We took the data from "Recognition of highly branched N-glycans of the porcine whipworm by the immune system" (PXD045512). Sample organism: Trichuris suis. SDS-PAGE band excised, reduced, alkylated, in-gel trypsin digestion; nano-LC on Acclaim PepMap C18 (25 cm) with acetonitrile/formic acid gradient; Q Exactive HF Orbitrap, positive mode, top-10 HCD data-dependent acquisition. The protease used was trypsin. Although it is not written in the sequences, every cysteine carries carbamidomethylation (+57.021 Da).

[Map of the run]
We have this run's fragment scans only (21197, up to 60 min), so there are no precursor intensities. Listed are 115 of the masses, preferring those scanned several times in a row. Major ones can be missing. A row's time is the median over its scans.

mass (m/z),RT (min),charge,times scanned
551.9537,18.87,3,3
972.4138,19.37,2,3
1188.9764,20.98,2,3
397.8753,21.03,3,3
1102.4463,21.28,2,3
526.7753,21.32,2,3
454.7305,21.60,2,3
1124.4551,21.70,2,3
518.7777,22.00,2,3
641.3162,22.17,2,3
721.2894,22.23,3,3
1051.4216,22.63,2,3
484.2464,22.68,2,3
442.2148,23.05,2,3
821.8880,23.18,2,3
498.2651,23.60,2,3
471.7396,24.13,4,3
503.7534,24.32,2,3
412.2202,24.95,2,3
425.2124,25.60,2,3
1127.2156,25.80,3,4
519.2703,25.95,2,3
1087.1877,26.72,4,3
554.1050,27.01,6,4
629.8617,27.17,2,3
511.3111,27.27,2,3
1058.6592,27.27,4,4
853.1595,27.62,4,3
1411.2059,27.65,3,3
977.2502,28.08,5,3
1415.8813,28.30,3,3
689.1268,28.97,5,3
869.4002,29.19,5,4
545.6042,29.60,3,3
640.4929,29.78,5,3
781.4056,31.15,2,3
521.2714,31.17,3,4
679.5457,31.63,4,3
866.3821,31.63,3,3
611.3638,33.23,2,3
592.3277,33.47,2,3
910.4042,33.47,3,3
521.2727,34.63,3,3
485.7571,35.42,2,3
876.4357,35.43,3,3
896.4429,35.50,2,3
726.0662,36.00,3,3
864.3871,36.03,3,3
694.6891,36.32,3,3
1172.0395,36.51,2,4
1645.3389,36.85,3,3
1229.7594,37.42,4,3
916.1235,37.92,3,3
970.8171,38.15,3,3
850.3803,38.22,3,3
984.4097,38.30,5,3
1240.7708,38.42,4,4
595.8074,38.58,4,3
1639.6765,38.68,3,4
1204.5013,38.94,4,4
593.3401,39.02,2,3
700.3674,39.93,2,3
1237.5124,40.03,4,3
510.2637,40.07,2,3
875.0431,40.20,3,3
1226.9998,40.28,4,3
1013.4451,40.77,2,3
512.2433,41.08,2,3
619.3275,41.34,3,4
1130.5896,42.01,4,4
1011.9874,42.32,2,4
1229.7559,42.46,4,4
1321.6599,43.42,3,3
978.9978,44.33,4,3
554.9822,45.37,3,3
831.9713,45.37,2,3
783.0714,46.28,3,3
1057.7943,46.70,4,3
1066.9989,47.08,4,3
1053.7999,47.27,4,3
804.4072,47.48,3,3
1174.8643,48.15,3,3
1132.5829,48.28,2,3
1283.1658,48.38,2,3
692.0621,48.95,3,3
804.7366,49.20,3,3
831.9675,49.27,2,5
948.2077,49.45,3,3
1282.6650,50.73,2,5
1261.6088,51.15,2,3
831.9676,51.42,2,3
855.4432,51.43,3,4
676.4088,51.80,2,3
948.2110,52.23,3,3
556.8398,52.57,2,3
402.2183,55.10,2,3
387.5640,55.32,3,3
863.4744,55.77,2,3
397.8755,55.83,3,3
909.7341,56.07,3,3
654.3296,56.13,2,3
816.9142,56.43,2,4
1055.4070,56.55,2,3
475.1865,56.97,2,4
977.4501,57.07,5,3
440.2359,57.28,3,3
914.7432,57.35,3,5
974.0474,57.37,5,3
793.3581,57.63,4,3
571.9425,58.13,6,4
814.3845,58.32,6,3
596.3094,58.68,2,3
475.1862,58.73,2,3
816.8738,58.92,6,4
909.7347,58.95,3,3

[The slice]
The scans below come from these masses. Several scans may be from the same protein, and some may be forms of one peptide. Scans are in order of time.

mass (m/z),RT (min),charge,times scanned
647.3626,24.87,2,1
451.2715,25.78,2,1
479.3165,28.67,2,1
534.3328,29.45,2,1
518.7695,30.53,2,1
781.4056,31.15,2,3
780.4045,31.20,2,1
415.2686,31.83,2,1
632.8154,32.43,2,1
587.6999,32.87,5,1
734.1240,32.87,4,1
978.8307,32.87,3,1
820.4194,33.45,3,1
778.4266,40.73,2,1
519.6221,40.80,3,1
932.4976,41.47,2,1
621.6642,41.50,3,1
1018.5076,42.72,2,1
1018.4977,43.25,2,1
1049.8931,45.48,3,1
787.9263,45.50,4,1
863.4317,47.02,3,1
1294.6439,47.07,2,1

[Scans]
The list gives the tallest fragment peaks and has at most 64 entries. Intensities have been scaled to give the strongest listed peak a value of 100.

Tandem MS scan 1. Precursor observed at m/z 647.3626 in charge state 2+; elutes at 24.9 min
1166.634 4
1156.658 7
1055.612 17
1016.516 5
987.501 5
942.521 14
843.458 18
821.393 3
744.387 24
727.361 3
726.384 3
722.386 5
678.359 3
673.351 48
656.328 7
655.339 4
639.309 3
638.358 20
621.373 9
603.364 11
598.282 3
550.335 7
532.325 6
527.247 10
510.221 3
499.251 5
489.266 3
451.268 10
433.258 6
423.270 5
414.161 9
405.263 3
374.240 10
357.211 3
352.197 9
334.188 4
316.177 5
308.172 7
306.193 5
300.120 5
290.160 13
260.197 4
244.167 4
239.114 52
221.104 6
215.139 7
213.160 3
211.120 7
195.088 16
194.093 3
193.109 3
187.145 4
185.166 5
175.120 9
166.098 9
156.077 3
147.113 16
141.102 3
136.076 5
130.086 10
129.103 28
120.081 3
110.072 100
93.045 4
Marked peaks: 147.113 (y1 +K) | 260.197 (y2 +L) | 374.240 (y3 +N) | 489.266 (y4 +D) | 673.351 (y6 +PS) | 744.387 (y7 +A) | 843.458 (y8 +V) | 942.521 (y9 +V) | 1055.612 (y10 +L) | 1156.658 (y11 +T) | 239.114 (b2 +HT) | 352.197 (b3 +L) | 451.268 (b4 +V) | 550.335 (b5 +V) | 621.373 (b6 +A) | 129.103 (y1-H2O) | 130.086 (y1-NH3) | 357.211 (y3-NH3) | 655.339 (y6-H2O) | 656.328 (y6-NH3) | 726.384 (y7-H2O) | 727.361 (y7-NH3) | 221.104 (b2-H2O) | 334.188 (b3-H2O) | 433.258 (b4-H2O) | 532.325 (b5-H2O) | 603.364 (b6-H2O) | 1016.516 (b10-H2O) | 211.120 (a2) | 423.270 (a4) | 638.358 (prec-H2O++) | 185.166 (internal LV-CO) | 187.145 (internal TL-CO) | 213.160 (internal LV) | 215.139 (internal TL) | 300.120 (internal PSD) | 414.161 (internal PSDN) | 527.247 (internal PSDNL) | 110.072 (imm(H))
Plausible peptides:
- HTLVVAPSDNLK (very high, 99%)
From: Dolichyl-diphosphooligosaccharide--protein glycosyltransferase 48 kDa subunit (M514_00491, A0A085NRI7)

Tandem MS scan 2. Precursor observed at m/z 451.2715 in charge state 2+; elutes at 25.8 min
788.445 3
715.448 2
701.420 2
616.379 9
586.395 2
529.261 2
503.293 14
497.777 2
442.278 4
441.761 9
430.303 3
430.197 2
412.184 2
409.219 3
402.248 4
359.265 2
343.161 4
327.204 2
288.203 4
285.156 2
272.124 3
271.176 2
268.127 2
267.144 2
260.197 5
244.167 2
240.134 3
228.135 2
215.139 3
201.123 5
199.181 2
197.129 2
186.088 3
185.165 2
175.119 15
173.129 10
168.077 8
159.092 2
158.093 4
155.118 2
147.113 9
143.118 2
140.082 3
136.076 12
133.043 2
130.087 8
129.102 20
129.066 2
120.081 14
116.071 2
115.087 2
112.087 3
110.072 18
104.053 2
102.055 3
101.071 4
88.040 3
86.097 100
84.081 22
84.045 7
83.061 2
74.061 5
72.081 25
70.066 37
Marked peaks: 175.119 (y1 +R) | 288.203 (y2 +L) | 402.248 (y3 +N) | 503.293 (y4 +T) | 616.379 (y5 +L) | 715.448 (y6 +V) | 186.088 (b2 +QG) | 285.156 (b3 +V) | 271.176 (y2-NH3) | 168.077 (b2-H2O) | 267.144 (b3-H2O) | 268.127 (b3-NH3) | 101.071 (a1) | 158.093 (a2) | 441.761 (prec-H2O++) | 197.129 (internal LT-H2O) | 215.139 (internal LT) | 228.135 (internal NL) | 72.081 (imm(V)) | 74.061 (imm(T)) | 84.045 (imm(Q-NH3)) | 86.097 (imm(L/I)) | 112.087 (imm(R-NH3))
Plausible peptides:
- QGVLTNLR picked at isotope +1 (very high, 99%)
From: Small ribosomal subunit protein eS6 (M514_02968, A0A085NI56)

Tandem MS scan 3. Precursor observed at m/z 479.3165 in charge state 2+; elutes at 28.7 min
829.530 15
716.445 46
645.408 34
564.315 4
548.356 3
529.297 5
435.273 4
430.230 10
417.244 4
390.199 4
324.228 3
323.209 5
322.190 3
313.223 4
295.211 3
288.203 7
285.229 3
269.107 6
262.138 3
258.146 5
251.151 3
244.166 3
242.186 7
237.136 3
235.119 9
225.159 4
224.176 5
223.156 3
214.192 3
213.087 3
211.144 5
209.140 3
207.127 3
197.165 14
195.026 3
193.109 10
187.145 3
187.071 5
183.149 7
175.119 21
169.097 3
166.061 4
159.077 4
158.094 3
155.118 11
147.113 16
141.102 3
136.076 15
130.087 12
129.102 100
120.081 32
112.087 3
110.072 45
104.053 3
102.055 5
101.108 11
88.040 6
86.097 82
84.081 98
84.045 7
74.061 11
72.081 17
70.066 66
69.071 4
Marked peaks: 175.119 (y1 +R) | 322.190 (y2 +F) | 435.273 (y3 +L) | 548.356 (y4 +I) | 645.408 (y5 +P) | 323.209 (y5++) | 716.445 (y6 +A) | 829.530 (y7 +I) | 242.186 (b2 +KI) | 313.223 (b3 +A) | 158.094 (y1-NH3) | 224.176 (b2-H2O) | 225.159 (b2-NH3) | 295.211 (b3-H2O) | 101.108 (a1) | 214.192 (a2) | 285.229 (a3) | 141.102 (internal AP-CO) | 169.097 (internal AP) | 183.149 (internal PI-CO) | 211.144 (internal PI) | 324.228 (internal PIL) | 70.066 (imm(P)) | 84.081 (imm(K-NH3)) | 86.097 (imm(L/I)) | 112.087 (imm(R-NH3)) | 120.081 (imm(F))
Plausible peptides:
- KIAPILFR (very high, 99%)
From: Dolichyl-diphosphooligosaccharide--protein glycosyltransferase 48 kDa subunit (M514_00491, A0A085NRI7)

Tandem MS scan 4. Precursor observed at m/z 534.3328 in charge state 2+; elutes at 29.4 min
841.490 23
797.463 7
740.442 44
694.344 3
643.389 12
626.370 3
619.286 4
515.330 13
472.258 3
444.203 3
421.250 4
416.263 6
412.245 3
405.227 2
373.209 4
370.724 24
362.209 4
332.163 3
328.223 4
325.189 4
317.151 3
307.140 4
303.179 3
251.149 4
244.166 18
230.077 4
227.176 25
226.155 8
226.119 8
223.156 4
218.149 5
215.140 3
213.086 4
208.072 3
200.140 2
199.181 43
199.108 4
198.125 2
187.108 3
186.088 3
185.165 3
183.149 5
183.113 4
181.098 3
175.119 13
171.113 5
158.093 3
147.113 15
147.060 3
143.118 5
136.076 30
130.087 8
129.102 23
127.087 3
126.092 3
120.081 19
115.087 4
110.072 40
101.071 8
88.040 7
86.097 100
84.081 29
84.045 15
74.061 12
Marked peaks: 175.119 (y1 +R) | 303.179 (y2 +Q) | 416.263 (y3 +L) | 515.330 (y4 +V) | 643.389 (y5 +Q) | 740.442 (y6 +P) | 370.724 (y6++) | 841.490 (y7 +T) | 421.250 (y7++) | 227.176 (b2 +LI) | 328.223 (b3 +T) | 158.093 (y1-NH3) | 362.209 (y6-NH3++) | 412.245 (y7-H2O++) | 199.181 (a2) | 171.113 (internal TP-CO) | 181.098 (internal TP-H2O) | 198.125 (internal PQ-CO) | 199.108 (internal TP) | 215.140 (internal IT) | 226.119 (internal PQ) | 325.189 (internal PQV) | 74.061 (imm(T)) | 84.045 (imm(Q-NH3)) | 86.097 (imm(L/I)) | 101.071 (imm(Q))
Plausible peptides:
- LITPQVLQR (very high, 99%)
From: Small ribosomal subunit protein eS6 (M514_02968, A0A085NI56)

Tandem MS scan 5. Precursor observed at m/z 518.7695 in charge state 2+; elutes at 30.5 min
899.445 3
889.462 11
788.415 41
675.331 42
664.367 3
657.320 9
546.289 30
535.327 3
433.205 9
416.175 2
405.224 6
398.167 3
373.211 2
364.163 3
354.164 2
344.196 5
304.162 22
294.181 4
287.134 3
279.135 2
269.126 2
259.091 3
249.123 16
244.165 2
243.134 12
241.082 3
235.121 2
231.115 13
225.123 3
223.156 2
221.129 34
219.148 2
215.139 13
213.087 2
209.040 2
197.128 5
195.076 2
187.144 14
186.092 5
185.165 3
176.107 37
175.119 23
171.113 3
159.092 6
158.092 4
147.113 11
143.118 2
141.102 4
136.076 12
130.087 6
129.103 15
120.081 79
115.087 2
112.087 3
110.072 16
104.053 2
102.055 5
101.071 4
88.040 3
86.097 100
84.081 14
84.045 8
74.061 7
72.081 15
Marked peaks: 175.119 (y1 +R) | 304.162 (y2 +E) | 433.205 (y3 +E) | 546.289 (y4 +I) | 675.331 (y5 +E) | 788.415 (y6 +I) | 889.462 (y7 +T) | 249.123 (b2 +FT) | 158.092 (y1-NH3) | 287.134 (y2-NH3) | 416.175 (y3-NH3) | 657.320 (y5-H2O) | 231.115 (b2-H2O) | 344.196 (b3-H2O) | 221.129 (a2) | 187.144 (internal TI-CO) | 197.128 (internal TI-H2O) | 215.139 (internal TI) | 225.123 (internal IE-H2O) | 241.082 (internal EE-H2O) | 243.134 (internal IE) | 259.091 (internal EE) | 74.061 (imm(T)) | 84.045 (imm(E-H2O)) | 86.097 (imm(L/I)) | 102.055 (imm(E)) | 112.087 (imm(R-NH3)) | 120.081 (imm(F))
Plausible peptides:
- FTIEIEER (very high, 99%)
From: Dolichyl-diphosphooligosaccharide--protein glycosyltransferase 48 kDa subunit (M514_00491, A0A085NRI7)

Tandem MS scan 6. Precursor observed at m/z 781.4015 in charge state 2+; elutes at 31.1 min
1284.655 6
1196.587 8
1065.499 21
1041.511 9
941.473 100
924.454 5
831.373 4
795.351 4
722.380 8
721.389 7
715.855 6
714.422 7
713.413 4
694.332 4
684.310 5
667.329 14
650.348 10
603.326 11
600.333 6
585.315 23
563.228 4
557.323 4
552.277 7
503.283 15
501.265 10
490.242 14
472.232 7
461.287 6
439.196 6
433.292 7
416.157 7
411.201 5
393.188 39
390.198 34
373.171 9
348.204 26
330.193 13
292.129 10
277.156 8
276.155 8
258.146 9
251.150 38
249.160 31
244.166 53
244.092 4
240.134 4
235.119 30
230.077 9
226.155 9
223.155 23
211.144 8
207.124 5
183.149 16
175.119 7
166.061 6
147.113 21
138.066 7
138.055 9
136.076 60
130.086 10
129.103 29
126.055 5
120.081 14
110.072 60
Marked peaks: 147.113 (y1 +K) | 244.166 (y2 +P) | 501.265 (y5 +AAD) | 600.333 (y6 +V) | 713.413 (y7 +L) | 585.315 (y12++) | 1284.655 (y13 +D) | 277.156 (b2 +YI) | 129.103 (y1-H2O) | 130.086 (y1-NH3) | 226.155 (y2-H2O) | 348.204 (y7-H2O++) | 249.160 (a2) | 230.077 (internal N[Deamidated]GG) | 136.076 (imm(Y)) | 714.422 (y7 isotope)
Plausible peptides:
- YIDN[Deamidated]GGNILVAADPK picked at isotope +1 (moderate, 70%)
- YIDNGGN[Deamidated]ILVAADPK picked at isotope +1 (very low, 10%)
From: Dolichyl-diphosphooligosaccharide--protein glycosyltransferase 48 kDa subunit (M514_00491, A0A085NRI7), if the peptide is right

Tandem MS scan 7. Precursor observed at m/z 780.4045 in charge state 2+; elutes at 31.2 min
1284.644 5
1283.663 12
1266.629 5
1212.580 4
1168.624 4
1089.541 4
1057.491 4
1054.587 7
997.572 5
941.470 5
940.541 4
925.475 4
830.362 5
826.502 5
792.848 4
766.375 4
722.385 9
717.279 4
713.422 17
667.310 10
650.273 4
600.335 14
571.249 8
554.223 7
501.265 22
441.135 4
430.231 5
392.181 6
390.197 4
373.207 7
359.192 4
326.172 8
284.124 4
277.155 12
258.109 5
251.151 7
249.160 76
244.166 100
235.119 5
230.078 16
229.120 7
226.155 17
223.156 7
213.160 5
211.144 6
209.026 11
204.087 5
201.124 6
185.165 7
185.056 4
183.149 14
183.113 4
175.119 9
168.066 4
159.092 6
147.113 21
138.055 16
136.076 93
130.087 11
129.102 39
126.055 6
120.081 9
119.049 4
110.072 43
Marked peaks: 147.113 (y1 +K) | 244.166 (y2 +P) | 359.192 (y3 +D) | 430.231 (y4 +A) | 501.265 (y5 +A) | 600.335 (y6 +V) | 713.422 (y7 +L) | 826.502 (y8 +I) | 940.541 (y9 +N) | 997.572 (y10 +G) | 1054.587 (y11 +G) | 1168.624 (y12 +N) | 1283.663 (y13 +D) | 277.155 (b2 +YI) | 392.181 (b3 +D) | 129.102 (y1-H2O) | 130.087 (y1-NH3) | 226.155 (y2-H2O) | 1266.629 (y13-NH3) | 717.279 (b7-NH3) | 830.362 (b8-NH3) | 249.160 (a2) | 185.165 (internal LV-CO) | 201.124 (internal ID-CO) | 213.160 (internal LV) | 229.120 (internal ID) | 230.078 (internal DN) | 258.109 (internal AAD) | 284.124 (internal ADP) | 136.076 (imm(Y))
Plausible peptides:
- YIDNGGNILVAADPK (very high, 99%)
From: Dolichyl-diphosphooligosaccharide--protein glycosyltransferase 48 kDa subunit (M514_00491, A0A085NRI7)

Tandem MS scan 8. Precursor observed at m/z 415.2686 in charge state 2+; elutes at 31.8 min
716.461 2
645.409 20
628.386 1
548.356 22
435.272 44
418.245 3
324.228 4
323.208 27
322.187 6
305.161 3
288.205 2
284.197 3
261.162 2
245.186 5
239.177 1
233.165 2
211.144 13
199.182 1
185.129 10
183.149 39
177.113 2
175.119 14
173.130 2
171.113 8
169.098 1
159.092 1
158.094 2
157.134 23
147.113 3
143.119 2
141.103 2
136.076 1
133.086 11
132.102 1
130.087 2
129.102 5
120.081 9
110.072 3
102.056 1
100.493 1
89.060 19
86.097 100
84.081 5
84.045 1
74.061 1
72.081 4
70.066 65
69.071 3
Against scan 3, this peptide measures about 128.10 Da lighter. Recurring here: that scan's y1, y2, y3, y4, y5 and y5++. Shifted by that mass: that scan's b3 to 185.129 (b2 here).
Marked peaks: 175.119 (y1 +R) | 322.187 (y2 +F) | 435.272 (y3 +L) | 548.356 (y4 +I) | 645.409 (y5 +P) | 323.208 (y5++) | 185.129 (b2 +IA) | 158.094 (y1-NH3) | 305.161 (y2-NH3) | 418.245 (y3-NH3) | 628.386 (y5-NH3) | 157.134 (a2) | 141.103 (internal AP-CO) | 169.098 (internal AP) | 183.149 (internal PI-CO) | 211.144 (internal PI) | 233.165 (internal LF-CO) | 261.162 (internal LF) | 324.228 (internal PIL) | 70.066 (imm(P)) | 86.097 (imm(L/I)) | 120.081 (imm(F))
Plausible peptides:
- IAPILFR (high, 90%)
From: Dolichyl-diphosphooligosaccharide--protein glycosyltransferase 48 kDa subunit (M514_00491, A0A085NRI7)

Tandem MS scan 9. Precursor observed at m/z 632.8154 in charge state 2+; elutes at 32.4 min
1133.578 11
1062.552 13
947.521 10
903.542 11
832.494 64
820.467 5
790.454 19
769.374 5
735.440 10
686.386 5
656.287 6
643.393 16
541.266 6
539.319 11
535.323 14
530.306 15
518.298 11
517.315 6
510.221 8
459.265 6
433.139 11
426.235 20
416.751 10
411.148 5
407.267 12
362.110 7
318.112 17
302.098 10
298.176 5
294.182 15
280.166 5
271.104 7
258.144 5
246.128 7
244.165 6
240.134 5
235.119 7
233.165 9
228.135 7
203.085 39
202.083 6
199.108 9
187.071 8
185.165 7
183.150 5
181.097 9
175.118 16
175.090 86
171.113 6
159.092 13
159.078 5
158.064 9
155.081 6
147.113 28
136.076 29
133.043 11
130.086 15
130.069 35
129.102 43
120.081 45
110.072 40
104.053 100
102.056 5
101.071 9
Marked peaks: 147.113 (y1 +K) | 294.182 (y2 +F) | 407.267 (y3 +L) | 535.323 (y4 +Q) | 735.440 (y6 +TV) | 832.494 (y7 +P) | 416.751 (y7++) | 947.521 (y8 +D) | 1062.552 (y9 +D) | 1133.578 (y10 +A) | 203.085 (b2 +MA) | 318.112 (b3 +D) | 433.139 (b4 +D) | 129.102 (y1-H2O) | 130.086 (y1-NH3) | 517.315 (y4-H2O) | 518.298 (y4-NH3) | 175.090 (a2) | 159.078 (internal AD-CO) | 171.113 (internal PT-CO) | 181.097 (internal PT-H2O) | 187.071 (internal AD) | 199.108 (internal PT) | 228.135 (internal VQ) | 280.166 (internal PTV-H2O) | 298.176 (internal PTV) | 302.098 (internal ADD) | 426.235 (internal PTVQ) | 539.319 (internal PTVQL) | 686.386 (internal PTVQLF) | 101.071 (imm(Q)) | 104.053 (imm(M)) | 120.081 (imm(F))
Plausible peptides:
- MADDPTVQLFK (very high, 99%)
From: Dolichyl-diphosphooligosaccharide--protein glycosyltransferase 48 kDa subunit (M514_00491, A0A085NRI7)
Likely co-fragmented peptide: SNCLFIAGNLR (2+), giving 175.118 (y1) | 202.083 (b2) | 459.265 (y4) | 530.306 (y5) | 643.393 (y6) | 790.454 (y7) | 903.542 (y8)

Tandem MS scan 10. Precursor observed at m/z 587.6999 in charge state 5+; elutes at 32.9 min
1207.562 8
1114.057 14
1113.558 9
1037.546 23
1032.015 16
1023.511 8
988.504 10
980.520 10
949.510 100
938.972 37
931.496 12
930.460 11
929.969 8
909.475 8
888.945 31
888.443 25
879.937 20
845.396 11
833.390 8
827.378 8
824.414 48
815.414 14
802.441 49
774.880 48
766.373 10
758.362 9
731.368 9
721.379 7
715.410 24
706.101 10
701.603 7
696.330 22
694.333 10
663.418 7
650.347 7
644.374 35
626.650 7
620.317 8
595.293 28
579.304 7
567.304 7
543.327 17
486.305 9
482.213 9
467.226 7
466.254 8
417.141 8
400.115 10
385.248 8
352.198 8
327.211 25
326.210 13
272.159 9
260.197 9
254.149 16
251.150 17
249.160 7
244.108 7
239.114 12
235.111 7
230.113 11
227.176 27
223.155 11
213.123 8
Marked peaks: 467.226 (y3 +YER) | 696.330 (y5 +TQ) | 833.390 (y6 +H) | 731.368 (y11++) | 774.880 (y12++ +S) | 824.414 (y13++ +V) | 888.443 (y14++ +Q) | 938.972 (y15++ +T) | 988.504 (y16++ +V) | 1032.015 (y17++ +S) | 1113.558 (y18++ +Y) | 595.293 (b5) | 766.373 (y12-NH3++) | 815.414 (y13-H2O++) | 879.937 (y14-NH3++) | 929.969 (y15-H2O++) | 930.460 (y15-NH3++) | 1023.511 (y17-NH3++) | 567.304 (a5) | 352.198 (internal THL) | 482.213 (internal GWTH) | 888.945 (y14++ isotope) | 1114.057 (y18++ isotope)
Plausible peptides:
- IGWTHLYSVTQVSVRPFEHTQYER picked at isotope +1 (very high, 99%)
From: Dolichyl-diphosphooligosaccharide--protein glycosyltransferase 48 kDa subunit (M514_00491, A0A085NRI7)

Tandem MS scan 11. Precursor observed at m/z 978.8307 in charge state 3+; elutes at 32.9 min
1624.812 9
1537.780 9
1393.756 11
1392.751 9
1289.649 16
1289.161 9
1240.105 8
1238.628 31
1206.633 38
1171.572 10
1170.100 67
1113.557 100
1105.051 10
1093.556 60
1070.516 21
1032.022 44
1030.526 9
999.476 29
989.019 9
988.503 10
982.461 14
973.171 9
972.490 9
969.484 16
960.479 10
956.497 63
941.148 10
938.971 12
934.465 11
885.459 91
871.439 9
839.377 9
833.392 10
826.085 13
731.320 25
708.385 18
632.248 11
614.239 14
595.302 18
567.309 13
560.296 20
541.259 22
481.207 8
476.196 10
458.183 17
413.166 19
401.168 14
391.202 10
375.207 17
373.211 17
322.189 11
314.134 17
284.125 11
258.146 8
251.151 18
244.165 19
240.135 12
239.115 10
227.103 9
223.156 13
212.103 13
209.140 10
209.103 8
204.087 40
Marked peaks: 833.392 (y6) | 938.971 (y15++) | 988.503 (y16++ +V) | 1032.022 (y17++ +S) | 1113.557 (y18++ +Y) | 1238.628 (y20++ +HL) | 1289.161 (y21++ +T) | 595.302 (b5) | 708.385 (b6 +L) | 871.439 (b7 +Y) | 1170.100 (b20++) | 1105.051 (y18-NH3++) | 567.309 (a5) | 972.490 (prec-H2O+++)
Plausible peptides:
- IGWTHLYSVTQVSVRPFEHTQYER picked at isotope +1 (high, 90%)
From: Dolichyl-diphosphooligosaccharide--protein glycosyltransferase 48 kDa subunit (M514_00491, A0A085NRI7)

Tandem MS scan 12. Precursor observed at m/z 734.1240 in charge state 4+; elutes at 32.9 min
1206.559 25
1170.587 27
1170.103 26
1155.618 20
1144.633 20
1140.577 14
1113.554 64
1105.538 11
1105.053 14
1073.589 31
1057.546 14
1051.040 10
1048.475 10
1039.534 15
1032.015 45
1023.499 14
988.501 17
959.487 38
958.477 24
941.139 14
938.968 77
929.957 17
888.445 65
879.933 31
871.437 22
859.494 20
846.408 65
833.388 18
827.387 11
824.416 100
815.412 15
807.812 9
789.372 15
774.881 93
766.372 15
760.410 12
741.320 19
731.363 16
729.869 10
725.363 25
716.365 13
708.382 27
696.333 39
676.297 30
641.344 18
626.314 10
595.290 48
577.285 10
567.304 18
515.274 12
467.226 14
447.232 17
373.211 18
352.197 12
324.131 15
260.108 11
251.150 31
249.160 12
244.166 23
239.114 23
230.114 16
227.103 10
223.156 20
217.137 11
Marked peaks: 467.226 (y3 +YER) | 696.333 (y5 +TQ) | 833.388 (y6 +H) | 1206.559 (y9 +PFE) | 731.363 (y11++ +VR) | 774.881 (y12++ +S) | 824.416 (y13++ +V) | 888.445 (y14++ +Q) | 938.968 (y15++ +T) | 626.314 (y15+++) | 988.501 (y16++ +V) | 1032.015 (y17++ +S) | 1113.554 (y18++ +Y) | 595.290 (b5) | 708.382 (b6 +L) | 871.437 (b7 +Y) | 958.477 (b8 +S) | 1057.546 (b9 +V) | 1051.040 (b18++) | 1170.103 (b20++ +HT) | 766.372 (y12-NH3++) | 815.412 (y13-H2O++) | 879.933 (y14-NH3++) | 929.957 (y15-H2O++) | 1023.499 (y17-NH3++) | 577.285 (b5-H2O) | 1039.534 (b9-H2O) | 1140.577 (b10-H2O) | 567.304 (a5) | 729.869 (prec-NH3++++) | 223.156 (internal HL-CO) | 230.114 (internal TQ) | 239.114 (internal TH) | 251.150 (internal HL) | 352.197 (internal THL)
Plausible peptides:
- IGWTHLYSVTQVSVRPFEHTQYER (very high, 99%)
From: Dolichyl-diphosphooligosaccharide--protein glycosyltransferase 48 kDa subunit (M514_00491, A0A085NRI7)

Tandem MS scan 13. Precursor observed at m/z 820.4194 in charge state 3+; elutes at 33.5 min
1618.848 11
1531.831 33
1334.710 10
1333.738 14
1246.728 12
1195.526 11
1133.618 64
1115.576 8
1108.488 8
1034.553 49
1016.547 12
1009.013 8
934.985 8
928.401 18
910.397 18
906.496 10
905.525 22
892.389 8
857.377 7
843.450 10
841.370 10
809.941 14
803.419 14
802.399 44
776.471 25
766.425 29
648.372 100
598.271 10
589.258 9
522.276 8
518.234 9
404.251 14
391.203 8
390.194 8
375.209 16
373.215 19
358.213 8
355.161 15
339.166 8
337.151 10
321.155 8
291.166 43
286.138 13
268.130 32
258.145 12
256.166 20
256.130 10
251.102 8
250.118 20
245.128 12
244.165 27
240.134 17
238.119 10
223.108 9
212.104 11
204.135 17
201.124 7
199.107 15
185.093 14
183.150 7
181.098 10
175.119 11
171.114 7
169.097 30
Marked peaks: 204.135 (y2 +GK) | 291.166 (y3 +S) | 404.251 (y4 +I) | 648.372 (y6 +PF) | 776.471 (y7 +K) | 905.525 (y8 +E) | 1034.553 (y9 +E) | 1133.618 (y10 +V) | 1246.728 (y11 +I) | 1333.738 (y12 +S) | 1531.831 (y14 +PT) | 766.425 (y14++) | 1618.848 (y15 +S) | 809.941 (y15++) | 934.985 (y17++ +SY) | 169.097 (b2 +AP) | 256.130 (b3 +S) | 841.370 (b8) | 928.401 (b9 +S) | 1016.547 (y9-H2O) | 238.119 (b3-H2O) | 339.166 (b4-H2O) | 910.397 (b9-H2O) | 1108.488 (b11-H2O) | 1195.526 (b12-H2O) | 171.114 (internal PT-CO) | 181.098 (internal PT-H2O) | 185.093 (internal PS) | 199.107 (internal PT) | 201.124 (internal SI) | 223.108 (internal SY-CO) | 240.134 (internal EK-H2O) | 245.128 (internal PF) | 251.102 (internal SY) | 258.145 (internal EK) | 268.130 (internal PST-H2O) | 286.138 (internal PST) | 358.213 (internal PFI)
Plausible peptides:
- APSTSFSYSPTSIVEEKPFISGK (very high, 99%)
From: Dolichyl-diphosphooligosaccharide--protein glycosyltransferase 48 kDa subunit (M514_00491, A0A085NRI7)

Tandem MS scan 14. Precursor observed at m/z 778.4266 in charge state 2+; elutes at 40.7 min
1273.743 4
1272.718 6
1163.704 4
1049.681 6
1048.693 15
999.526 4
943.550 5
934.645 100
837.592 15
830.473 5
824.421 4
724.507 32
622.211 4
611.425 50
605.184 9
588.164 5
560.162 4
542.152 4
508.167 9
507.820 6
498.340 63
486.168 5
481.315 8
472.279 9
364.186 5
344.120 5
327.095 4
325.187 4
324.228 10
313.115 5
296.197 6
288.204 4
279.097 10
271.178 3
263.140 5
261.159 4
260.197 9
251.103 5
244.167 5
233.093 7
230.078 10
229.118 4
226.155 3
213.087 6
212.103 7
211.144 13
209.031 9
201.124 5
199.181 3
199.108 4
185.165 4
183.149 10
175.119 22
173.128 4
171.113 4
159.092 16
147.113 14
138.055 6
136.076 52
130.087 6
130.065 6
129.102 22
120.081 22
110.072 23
Marked peaks: 175.119 (y1 +R) | 288.204 (y2 +L) | 498.340 (y4 +PL) | 611.425 (y5 +I) | 724.507 (y6 +I) | 837.592 (y7 +L) | 934.645 (y8 +P) | 1048.693 (y9 +N) | 1163.704 (y10 +D) | 279.097 (b2 +YD) | 508.167 (b4 +ND) | 622.211 (b5 +N) | 271.178 (y2-NH3) | 481.315 (y4-NH3) | 605.184 (b5-NH3) | 251.103 (a2) | 183.149 (internal PL-CO) | 211.144 (internal PL) | 212.103 (internal NP) | 230.078 (internal DN) | 324.228 (internal PLI) | 325.187 (internal NPL) | 344.120 (internal NDN) | 136.076 (imm(Y))
Plausible peptides:
- YDNDNPLIIPLLR (very high, 99%)
From: Dolichyl-diphosphooligosaccharide--protein glycosyltransferase 48 kDa subunit (M514_00491, A0A085NRI7)

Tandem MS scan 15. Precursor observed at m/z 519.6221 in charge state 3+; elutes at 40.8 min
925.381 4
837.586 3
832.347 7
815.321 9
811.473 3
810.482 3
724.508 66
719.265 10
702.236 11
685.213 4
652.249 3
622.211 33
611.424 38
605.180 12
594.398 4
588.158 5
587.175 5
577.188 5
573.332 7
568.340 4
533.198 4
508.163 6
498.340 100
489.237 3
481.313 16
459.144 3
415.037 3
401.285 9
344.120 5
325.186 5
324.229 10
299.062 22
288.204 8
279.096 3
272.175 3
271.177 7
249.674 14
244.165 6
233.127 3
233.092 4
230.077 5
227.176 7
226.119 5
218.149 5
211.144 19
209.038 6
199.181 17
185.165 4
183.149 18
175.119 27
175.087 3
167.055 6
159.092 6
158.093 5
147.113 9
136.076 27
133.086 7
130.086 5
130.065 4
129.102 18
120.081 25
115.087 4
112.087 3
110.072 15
Marked peaks: 175.119 (y1 +R) | 288.204 (y2 +L) | 401.285 (y3 +L) | 498.340 (y4 +P) | 249.674 (y4++) | 611.424 (y5 +I) | 724.508 (y6 +I) | 837.586 (y7 +L) | 279.096 (b2 +YD) | 508.163 (b4 +ND) | 622.211 (b5 +N) | 719.265 (b6 +P) | 832.347 (b7 +L) | 158.093 (y1-NH3) | 271.177 (y2-NH3) | 481.313 (y4-NH3) | 594.398 (y5-NH3) | 605.180 (b5-NH3) | 702.236 (b6-NH3) | 815.321 (b7-NH3) | 183.149 (internal PL-CO) | 199.181 (internal LI-CO) | 211.144 (internal PL) | 227.176 (internal LI) | 230.077 (internal DN) | 324.229 (internal PLI) | 325.186 (internal NPL) | 344.120 (internal NDN) | 459.144 (internal DNDN) | 112.087 (imm(R-NH3)) | 136.076 (imm(Y))
Plausible peptides:
- YDNDNPLIIPLLR picked at isotope +1 (very high, 99%)
From: Dolichyl-diphosphooligosaccharide--protein glycosyltransferase 48 kDa subunit (M514_00491, A0A085NRI7)

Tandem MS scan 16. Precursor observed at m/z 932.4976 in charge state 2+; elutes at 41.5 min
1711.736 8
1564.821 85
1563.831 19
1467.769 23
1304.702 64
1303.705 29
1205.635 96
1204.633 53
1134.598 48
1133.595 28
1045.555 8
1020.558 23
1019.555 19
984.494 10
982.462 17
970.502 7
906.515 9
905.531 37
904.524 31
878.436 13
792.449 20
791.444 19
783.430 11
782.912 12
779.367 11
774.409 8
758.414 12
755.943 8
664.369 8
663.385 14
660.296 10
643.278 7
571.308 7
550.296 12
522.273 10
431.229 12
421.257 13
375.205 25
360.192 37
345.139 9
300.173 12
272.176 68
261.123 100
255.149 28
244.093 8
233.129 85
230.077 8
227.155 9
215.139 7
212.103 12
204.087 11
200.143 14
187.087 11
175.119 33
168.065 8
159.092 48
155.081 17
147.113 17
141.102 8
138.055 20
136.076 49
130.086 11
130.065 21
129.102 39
Marked peaks: 175.119 (y1 +R) | 421.257 (y3 +FV) | 550.296 (y4 +E) | 663.385 (y5 +L) | 791.444 (y6 +Q) | 904.524 (y7 +I) | 1019.555 (y8 +D) | 1133.595 (y9 +N) | 1204.633 (y10 +A) | 1303.705 (y11 +V) | 1563.831 (y13 +PY) | 300.173 (b2 +WI) | 774.409 (y6-NH3) | 272.176 (a2) | 360.192 (internal PYV) | 431.229 (internal PYVA) | 136.076 (imm(Y)) | 159.092 (imm(W)) | 792.449 (y6 isotope) | 905.531 (y7 isotope) | 1020.558 (y8 isotope) | 1134.598 (y9 isotope) | 1205.635 (y10 isotope) | 1304.702 (y11 isotope) | 1564.821 (y13 isotope)
Plausible peptides:
- WIPYVANDIQLEFVR picked at isotope +1 (high, 95%)
From: Dolichyl-diphosphooligosaccharide--protein glycosyltransferase 48 kDa subunit (M514_00491, A0A085NRI7)

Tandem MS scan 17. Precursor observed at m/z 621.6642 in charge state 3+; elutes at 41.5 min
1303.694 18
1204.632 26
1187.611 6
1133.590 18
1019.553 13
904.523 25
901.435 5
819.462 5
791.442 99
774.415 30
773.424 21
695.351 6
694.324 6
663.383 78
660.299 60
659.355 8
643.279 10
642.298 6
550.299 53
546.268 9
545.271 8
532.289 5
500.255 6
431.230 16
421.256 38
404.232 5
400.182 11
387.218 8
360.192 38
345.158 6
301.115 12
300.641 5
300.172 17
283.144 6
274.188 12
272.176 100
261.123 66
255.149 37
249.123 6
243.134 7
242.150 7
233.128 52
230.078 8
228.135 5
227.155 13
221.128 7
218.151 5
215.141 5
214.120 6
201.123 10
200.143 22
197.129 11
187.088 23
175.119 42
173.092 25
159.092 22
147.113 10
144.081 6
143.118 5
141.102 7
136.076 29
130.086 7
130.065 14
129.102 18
Marked peaks: 175.119 (y1 +R) | 274.188 (y2 +V) | 421.256 (y3 +F) | 550.299 (y4 +E) | 663.383 (y5 +L) | 791.442 (y6 +Q) | 904.523 (y7 +I) | 1019.553 (y8 +D) | 1133.590 (y9 +N) | 1204.632 (y10 +A) | 1303.694 (y11 +V) | 300.172 (b2 +WI) | 659.355 (b5 +PYV) | 404.232 (y3-NH3) | 532.289 (y4-H2O) | 773.424 (y6-H2O) | 774.415 (y6-NH3) | 387.218 (y6-H2O++) | 1187.611 (y10-NH3) | 272.176 (a2) | 215.141 (internal LE-CO) | 230.078 (internal ND) | 233.128 (internal PY-CO) | 242.150 (internal IQ) | 243.134 (internal LE) | 261.123 (internal PY) | 301.115 (internal AND) | 360.192 (internal PYV) | 400.182 (internal VAND) | 431.230 (internal PYVA) | 545.271 (internal PYVAN) | 660.299 (internal PYVAND) | 136.076 (imm(Y)) | 159.092 (imm(W))
Plausible peptides:
- WIPYVANDIQLEFVR (very high, 99%)
From: Dolichyl-diphosphooligosaccharide--protein glycosyltransferase 48 kDa subunit (M514_00491, A0A085NRI7)

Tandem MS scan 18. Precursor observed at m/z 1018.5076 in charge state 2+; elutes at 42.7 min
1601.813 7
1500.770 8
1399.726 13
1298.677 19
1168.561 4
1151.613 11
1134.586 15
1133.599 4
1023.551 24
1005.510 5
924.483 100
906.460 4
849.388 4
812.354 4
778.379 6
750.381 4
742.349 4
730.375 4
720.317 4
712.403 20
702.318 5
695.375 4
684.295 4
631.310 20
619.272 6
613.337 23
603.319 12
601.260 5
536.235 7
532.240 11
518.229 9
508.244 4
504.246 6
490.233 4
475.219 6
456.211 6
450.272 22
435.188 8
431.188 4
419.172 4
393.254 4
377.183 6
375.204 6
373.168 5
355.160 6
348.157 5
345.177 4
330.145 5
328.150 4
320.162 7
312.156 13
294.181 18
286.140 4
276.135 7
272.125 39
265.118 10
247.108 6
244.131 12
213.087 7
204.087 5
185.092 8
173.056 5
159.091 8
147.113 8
Marked peaks: 147.113 (y1 +K) | 294.181 (y2 +F) | 393.254 (y3 +V) | 450.272 (y4 +G) | 613.337 (y5 +Y) | 712.403 (y6 +V) | 924.483 (y8 +PD) | 1023.551 (y9 +V) | 1151.613 (y10 +Q) | 1298.677 (y11 +F) | 1399.726 (y12 +T) | 1500.770 (y13 +T) | 1601.813 (y14 +T) | 173.056 (b2 +DG) | 272.125 (b3 +V) | 435.188 (b4 +Y) | 536.235 (b5 +T) | 695.375 (y6-NH3) | 1133.599 (y10-H2O) | 1134.586 (y10-NH3) | 518.229 (b5-H2O) | 619.272 (b6-H2O) | 720.317 (b7-H2O) | 244.131 (a3) | 508.244 (a5) | 185.092 (internal PD-CO) | 213.087 (internal PD) | 247.108 (internal YT-H2O) | 265.118 (internal YT) | 276.135 (internal FQ) | 312.156 (internal VPD) | 320.162 (internal GVY) | 375.204 (internal FQV) | 377.183 (internal TFQ) | 475.219 (internal PDVY) | 532.240 (internal PDVYG) | 631.310 (internal PDVYGV)
Plausible peptides:
- DGVYTTTFQVPDVYGVFK (very high, 99%)
From: Dolichyl-diphosphooligosaccharide--protein glycosyltransferase 48 kDa subunit (M514_00491, A0A085NRI7)

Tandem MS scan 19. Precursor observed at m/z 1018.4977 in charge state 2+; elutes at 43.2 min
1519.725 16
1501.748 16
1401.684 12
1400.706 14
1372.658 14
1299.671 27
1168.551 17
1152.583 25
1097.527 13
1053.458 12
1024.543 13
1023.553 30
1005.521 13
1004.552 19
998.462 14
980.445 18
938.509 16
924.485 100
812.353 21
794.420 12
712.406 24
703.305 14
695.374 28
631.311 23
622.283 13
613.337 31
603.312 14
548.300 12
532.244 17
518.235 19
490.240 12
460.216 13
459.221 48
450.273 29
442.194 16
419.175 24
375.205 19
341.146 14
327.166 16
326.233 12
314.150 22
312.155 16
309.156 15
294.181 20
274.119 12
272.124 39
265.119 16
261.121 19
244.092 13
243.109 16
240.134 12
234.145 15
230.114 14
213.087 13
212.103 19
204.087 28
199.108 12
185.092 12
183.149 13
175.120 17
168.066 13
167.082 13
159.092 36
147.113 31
The same precursor as scan 18. The peaks in common include that scan's b3, y1, y2, y4, y5, y6, y8 and y9.
Marked peaks: 147.113 (y1 +K) | 294.181 (y2 +F) | 450.273 (y4 +GV) | 613.337 (y5 +Y) | 712.406 (y6 +V) | 924.485 (y8 +PD) | 1023.553 (y9 +V) | 272.124 (b3 +DGV) | 695.374 (y6-NH3) | 312.155 (internal VPD) | 375.205 (internal FQV) | 532.244 (internal PDVYG) | 631.311 (internal PDVYGV)
Plausible peptides:
- DGVYTTTFQVPDVYGVFK (high, 90%)
From: Dolichyl-diphosphooligosaccharide--protein glycosyltransferase 48 kDa subunit (M514_00491, A0A085NRI7)

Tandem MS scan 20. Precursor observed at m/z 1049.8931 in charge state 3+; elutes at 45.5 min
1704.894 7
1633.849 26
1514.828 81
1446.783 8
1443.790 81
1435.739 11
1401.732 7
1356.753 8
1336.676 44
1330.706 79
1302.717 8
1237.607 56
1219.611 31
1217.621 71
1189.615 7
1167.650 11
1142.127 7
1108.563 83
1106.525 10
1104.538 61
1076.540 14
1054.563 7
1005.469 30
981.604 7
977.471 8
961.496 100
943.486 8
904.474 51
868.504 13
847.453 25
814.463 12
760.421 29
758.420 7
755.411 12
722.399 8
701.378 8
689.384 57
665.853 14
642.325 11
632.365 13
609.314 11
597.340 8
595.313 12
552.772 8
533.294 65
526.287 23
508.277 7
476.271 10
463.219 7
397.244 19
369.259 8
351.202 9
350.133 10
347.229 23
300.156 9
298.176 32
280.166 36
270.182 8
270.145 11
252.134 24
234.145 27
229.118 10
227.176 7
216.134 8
Marked peaks: 234.145 (y2 +SK) | 347.229 (y3 +L) | 476.271 (y4 +E) | 533.294 (y5 +G) | 632.365 (y6 +V) | 689.384 (y7 +G) | 760.421 (y8 +A) | 847.453 (y9 +S) | 904.474 (y10 +G) | 961.496 (y11 +G) | 1108.563 (y12 +F) | 1237.607 (y13 +E) | 1336.676 (y14 +V) | 1435.739 (y15 +V) | 1633.849 (y17 +PT) | 1704.894 (y18 +A) | 350.133 (b3 +YGE) | 463.219 (b4 +L) | 1005.469 (b8) | 1104.538 (b9 +V) | 552.772 (b9++) | 1217.621 (b10 +L) | 609.314 (b10++) | 1330.706 (b11 +L) | 665.853 (b11++) | 1443.790 (b12 +L) | 722.399 (b12++) | 1514.828 (b13 +A) | 216.134 (y2-H2O) | 943.486 (y11-H2O) | 977.471 (a8) | 1076.540 (a9) | 1302.717 (a11) | 227.176 (internal LL) | 229.118 (internal VE) | 252.134 (internal APT-H2O) | 270.145 (internal APT) | 280.166 (internal PTV-H2O) | 298.176 (internal PTV) | 300.156 (internal GEL) | 397.244 (internal PTVV) | 526.287 (internal PTVVE)
Plausible peptides:
- YGELLYEHVLLLAPTVVEFGGSAGVGELSK (very high, 99%)
From: Dolichyl-diphosphooligosaccharide--protein glycosyltransferase 48 kDa subunit (M514_00491, A0A085NRI7)

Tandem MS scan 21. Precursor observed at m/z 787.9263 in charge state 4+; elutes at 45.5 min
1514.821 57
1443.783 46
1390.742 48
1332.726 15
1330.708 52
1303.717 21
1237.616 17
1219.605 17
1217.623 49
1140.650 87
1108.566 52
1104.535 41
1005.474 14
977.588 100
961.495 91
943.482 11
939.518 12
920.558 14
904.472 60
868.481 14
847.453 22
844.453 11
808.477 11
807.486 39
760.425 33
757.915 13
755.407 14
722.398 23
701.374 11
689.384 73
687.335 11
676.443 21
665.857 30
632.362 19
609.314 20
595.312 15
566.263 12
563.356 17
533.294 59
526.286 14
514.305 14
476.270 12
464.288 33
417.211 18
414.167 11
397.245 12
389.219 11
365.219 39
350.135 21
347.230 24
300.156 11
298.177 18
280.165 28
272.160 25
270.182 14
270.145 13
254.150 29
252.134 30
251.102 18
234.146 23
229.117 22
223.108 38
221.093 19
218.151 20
Marked peaks: 234.146 (y2 +SK) | 347.230 (y3 +L) | 476.270 (y4 +E) | 533.294 (y5 +G) | 632.362 (y6 +V) | 689.384 (y7 +G) | 760.425 (y8 +A) | 847.453 (y9 +S) | 904.472 (y10 +G) | 961.495 (y11 +G) | 1108.566 (y12 +F) | 1237.616 (y13 +E) | 221.093 (b2 +YG) | 350.135 (b3 +E) | 1005.474 (b8) | 1104.535 (b9 +V) | 1217.623 (b10 +L) | 609.314 (b10++) | 1330.708 (b11 +L) | 665.857 (b11++) | 1443.783 (b12 +L) | 722.398 (b12++) | 1514.821 (b13 +A) | 757.915 (b13++) | 943.482 (y11-H2O) | 1219.605 (y13-H2O) | 229.117 (internal VE) | 252.134 (internal APT-H2O) | 270.145 (internal APT) | 280.165 (internal PTV-H2O) | 298.177 (internal PTV) | 300.156 (internal GEL) | 397.245 (internal PTVV) | 526.286 (internal PTVVE)
Plausible peptides:
- YGELLYEHVLLLAPTVVEFGGSAGVGELSK picked at isotope +1 (very high, 99%)
From: Dolichyl-diphosphooligosaccharide--protein glycosyltransferase 48 kDa subunit (M514_00491, A0A085NRI7)

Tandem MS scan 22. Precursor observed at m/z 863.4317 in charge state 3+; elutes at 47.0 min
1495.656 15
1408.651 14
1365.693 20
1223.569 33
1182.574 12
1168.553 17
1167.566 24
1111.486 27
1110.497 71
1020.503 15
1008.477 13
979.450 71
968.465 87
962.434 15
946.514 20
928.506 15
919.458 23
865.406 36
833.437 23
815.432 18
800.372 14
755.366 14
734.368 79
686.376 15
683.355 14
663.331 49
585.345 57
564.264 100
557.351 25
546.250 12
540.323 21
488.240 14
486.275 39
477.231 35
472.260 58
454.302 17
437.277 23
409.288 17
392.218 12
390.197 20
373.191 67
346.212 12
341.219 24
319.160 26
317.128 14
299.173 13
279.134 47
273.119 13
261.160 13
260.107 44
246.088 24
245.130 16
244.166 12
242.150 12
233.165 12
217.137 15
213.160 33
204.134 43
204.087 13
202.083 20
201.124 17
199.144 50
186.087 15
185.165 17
Marked peaks: 204.134 (y2 +GK) | 319.160 (y3 +D) | 390.197 (y4 +A) | 477.231 (y5 +S) | 564.264 (y6 +S) | 663.331 (y7 +V) | 734.368 (y8 +A) | 865.406 (y9 +M) | 979.450 (y10 +N) | 1110.497 (y11 +M) | 1223.569 (y12 +L) | 1408.651 (y14 +NA) | 199.144 (b2 +VV) | 346.212 (b3 +F) | 833.437 (b8) | 946.514 (b9 +L) | 1365.693 (b13) | 546.250 (y6-H2O) | 962.434 (y10-NH3) | 486.275 (b5-H2O) | 815.432 (b8-H2O) | 928.506 (b9-H2O) | 186.087 (internal NA) | 201.124 (internal SI) | 202.083 (internal SN) | 217.137 (internal LM-CO) | 233.165 (internal LF-CO) | 245.130 (internal LM) | 261.160 (internal LF) | 273.119 (internal SNA) | 299.173 (internal NAL) | 317.128 (internal NMA)
Plausible peptides:
- VVFTGSIELFSNALMNMAVSSADGK (very high, 99%)
From: Dolichyl-diphosphooligosaccharide--protein glycosyltransferase 48 kDa subunit (M514_00491, A0A085NRI7)

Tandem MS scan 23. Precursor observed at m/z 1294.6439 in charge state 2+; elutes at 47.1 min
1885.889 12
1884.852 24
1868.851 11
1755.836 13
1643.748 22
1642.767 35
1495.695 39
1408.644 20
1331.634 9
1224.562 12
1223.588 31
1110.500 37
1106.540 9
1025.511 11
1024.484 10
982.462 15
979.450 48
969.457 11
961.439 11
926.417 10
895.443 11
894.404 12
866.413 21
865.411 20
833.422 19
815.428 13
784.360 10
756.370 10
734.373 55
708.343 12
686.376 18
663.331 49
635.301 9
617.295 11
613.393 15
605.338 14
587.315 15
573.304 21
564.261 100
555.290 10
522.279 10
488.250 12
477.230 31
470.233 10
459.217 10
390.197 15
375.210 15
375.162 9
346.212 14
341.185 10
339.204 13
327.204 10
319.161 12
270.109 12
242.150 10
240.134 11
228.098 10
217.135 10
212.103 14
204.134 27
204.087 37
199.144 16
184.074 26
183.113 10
Same neutral mass as scan 22, at another charge and at about the same time. The peaks in common include that scan's y6, y7, y8, y9, y10, y11, y12 and y14.
Marked peaks: 204.134 (y2 +GK) | 319.161 (y3 +D) | 390.197 (y4 +A) | 477.230 (y5 +S) | 564.261 (y6 +S) | 663.331 (y7 +V) | 734.373 (y8 +A) | 865.411 (y9 +M) | 979.450 (y10 +N) | 1110.500 (y11 +M) | 1223.588 (y12 +L) | 1408.644 (y14 +NA) | 1495.695 (y15 +S) | 1642.767 (y16 +F) | 1755.836 (y17 +L) | 1884.852 (y18 +E) | 199.144 (b2 +VV) | 346.212 (b3 +F) | 459.217 (y5-H2O) | 961.439 (y10-H2O) | 573.304 (b6-H2O) | 686.376 (b7-H2O) | 815.428 (b8-H2O) | 866.413 (y9 isotope)
Plausible peptides:
- VVFTGSIELFSNALMNMAVSSADGK (very high, 99%)
From: Dolichyl-diphosphooligosaccharide--protein glycosyltransferase 48 kDa subunit (M514_00491, A0A085NRI7)

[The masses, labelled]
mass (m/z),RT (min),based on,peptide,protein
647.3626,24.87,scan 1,HTLVVAPSDNLK,Dolichyl-diphosphooligosaccharide--protein glycosyltransferase 48 kDa subunit (A0A085NRI7)
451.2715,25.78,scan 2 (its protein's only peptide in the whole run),QGVLTNLR picked at isotope +1,Small ribosomal subunit protein eS6 (A0A085NI56) (rests on one peptide)
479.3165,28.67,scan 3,KIAPILFR,Dolichyl-diphosphooligosaccharide--protein glycosyltransferase 48 kDa subunit (A0A085NRI7)
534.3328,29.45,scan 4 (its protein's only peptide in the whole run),LITPQVLQR,Small ribosomal subunit protein eS6 (A0A085NI56) (rests on one peptide)
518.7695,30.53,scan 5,FTIEIEER,Dolichyl-diphosphooligosaccharide--protein glycosyltransferase 48 kDa subunit (A0A085NRI7)
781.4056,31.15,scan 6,YIDN[Deamidated]GGNILVAADPK picked at isotope +1 (uncertain),"Dolichyl-diphosphooligosaccharide--protein glycosyltransferase 48 kDa subunit (A0A085NRI7), if the peptide is right"
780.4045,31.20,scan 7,YIDNGGNILVAADPK,Dolichyl-diphosphooligosaccharide--protein glycosyltransferase 48 kDa subunit (A0A085NRI7)
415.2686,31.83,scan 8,IAPILFR,Dolichyl-diphosphooligosaccharide--protein glycosyltransferase 48 kDa subunit (A0A085NRI7)
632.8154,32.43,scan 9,MADDPTVQLFK,Dolichyl-diphosphooligosaccharide--protein glycosyltransferase 48 kDa subunit (A0A085NRI7)
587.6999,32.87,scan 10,IGWTHLYSVTQVSVRPFEHTQYER picked at isotope +1,Dolichyl-diphosphooligosaccharide--protein glycosyltransferase 48 kDa subunit (A0A085NRI7)
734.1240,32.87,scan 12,IGWTHLYSVTQVSVRPFEHTQYER,Dolichyl-diphosphooligosaccharide--protein glycosyltransferase 48 kDa subunit (A0A085NRI7)
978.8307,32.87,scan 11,IGWTHLYSVTQVSVRPFEHTQYER picked at isotope +1,Dolichyl-diphosphooligosaccharide--protein glycosyltransferase 48 kDa subunit (A0A085NRI7)
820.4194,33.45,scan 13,APSTSFSYSPTSIVEEKPFISGK,Dolichyl-diphosphooligosaccharide--protein glycosyltransferase 48 kDa subunit (A0A085NRI7)
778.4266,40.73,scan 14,YDNDNPLIIPLLR,Dolichyl-diphosphooligosaccharide--protein glycosyltransferase 48 kDa subunit (A0A085NRI7)
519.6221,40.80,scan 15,YDNDNPLIIPLLR picked at isotope +1,Dolichyl-diphosphooligosaccharide--protein glycosyltransferase 48 kDa subunit (A0A085NRI7)
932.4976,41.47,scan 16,WIPYVANDIQLEFVR picked at isotope +1,Dolichyl-diphosphooligosaccharide--protein glycosyltransferase 48 kDa subunit (A0A085NRI7)
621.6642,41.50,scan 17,WIPYVANDIQLEFVR,Dolichyl-diphosphooligosaccharide--protein glycosyltransferase 48 kDa subunit (A0A085NRI7)
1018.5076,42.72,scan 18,DGVYTTTFQVPDVYGVFK,Dolichyl-diphosphooligosaccharide--protein glycosyltransferase 48 kDa subunit (A0A085NRI7)
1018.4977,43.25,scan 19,DGVYTTTFQVPDVYGVFK,Dolichyl-diphosphooligosaccharide--protein glycosyltransferase 48 kDa subunit (A0A085NRI7)
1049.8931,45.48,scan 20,YGELLYEHVLLLAPTVVEFGGSAGVGELSK,Dolichyl-diphosphooligosaccharide--protein glycosyltransferase 48 kDa subunit (A0A085NRI7)
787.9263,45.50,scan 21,YGELLYEHVLLLAPTVVEFGGSAGVGELSK picked at isotope +1,Dolichyl-diphosphooligosaccharide--protein glycosyltransferase 48 kDa subunit (A0A085NRI7)
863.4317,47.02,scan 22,VVFTGSIELFSNALMNMAVSSADGK,Dolichyl-diphosphooligosaccharide--protein glycosyltransferase 48 kDa subunit (A0A085NRI7)
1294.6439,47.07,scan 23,VVFTGSIELFSNALMNMAVSSADGK,Dolichyl-diphosphooligosaccharide--protein glycosyltransferase 48 kDa subunit (A0A085NRI7)

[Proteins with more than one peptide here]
- Scans 1, 3, 5, 7, 8, 9, 10, 11, 12, 13, 14, 15, 16, 17, 18, 19, 20, 21, 22 and 23: 13 peptides of Dolichyl-diphosphooligosaccharide--protein glycosyltransferase 48 kDa subunit (M514_00491, A0A085NRI7). These scans cover residues 53-108, 146-157, 167-174, 180-215, 231-255, 308-315, 320-334, 348-365 and 373-396 of its 435 residues. Scan 6 may belong here too.
- Scans 2 and 4: 2 peptides of Small ribosomal subunit protein eS6 (M514_02968, A0A085NI56). These scans cover residues 65-72 and 197-205 of its 371 residues.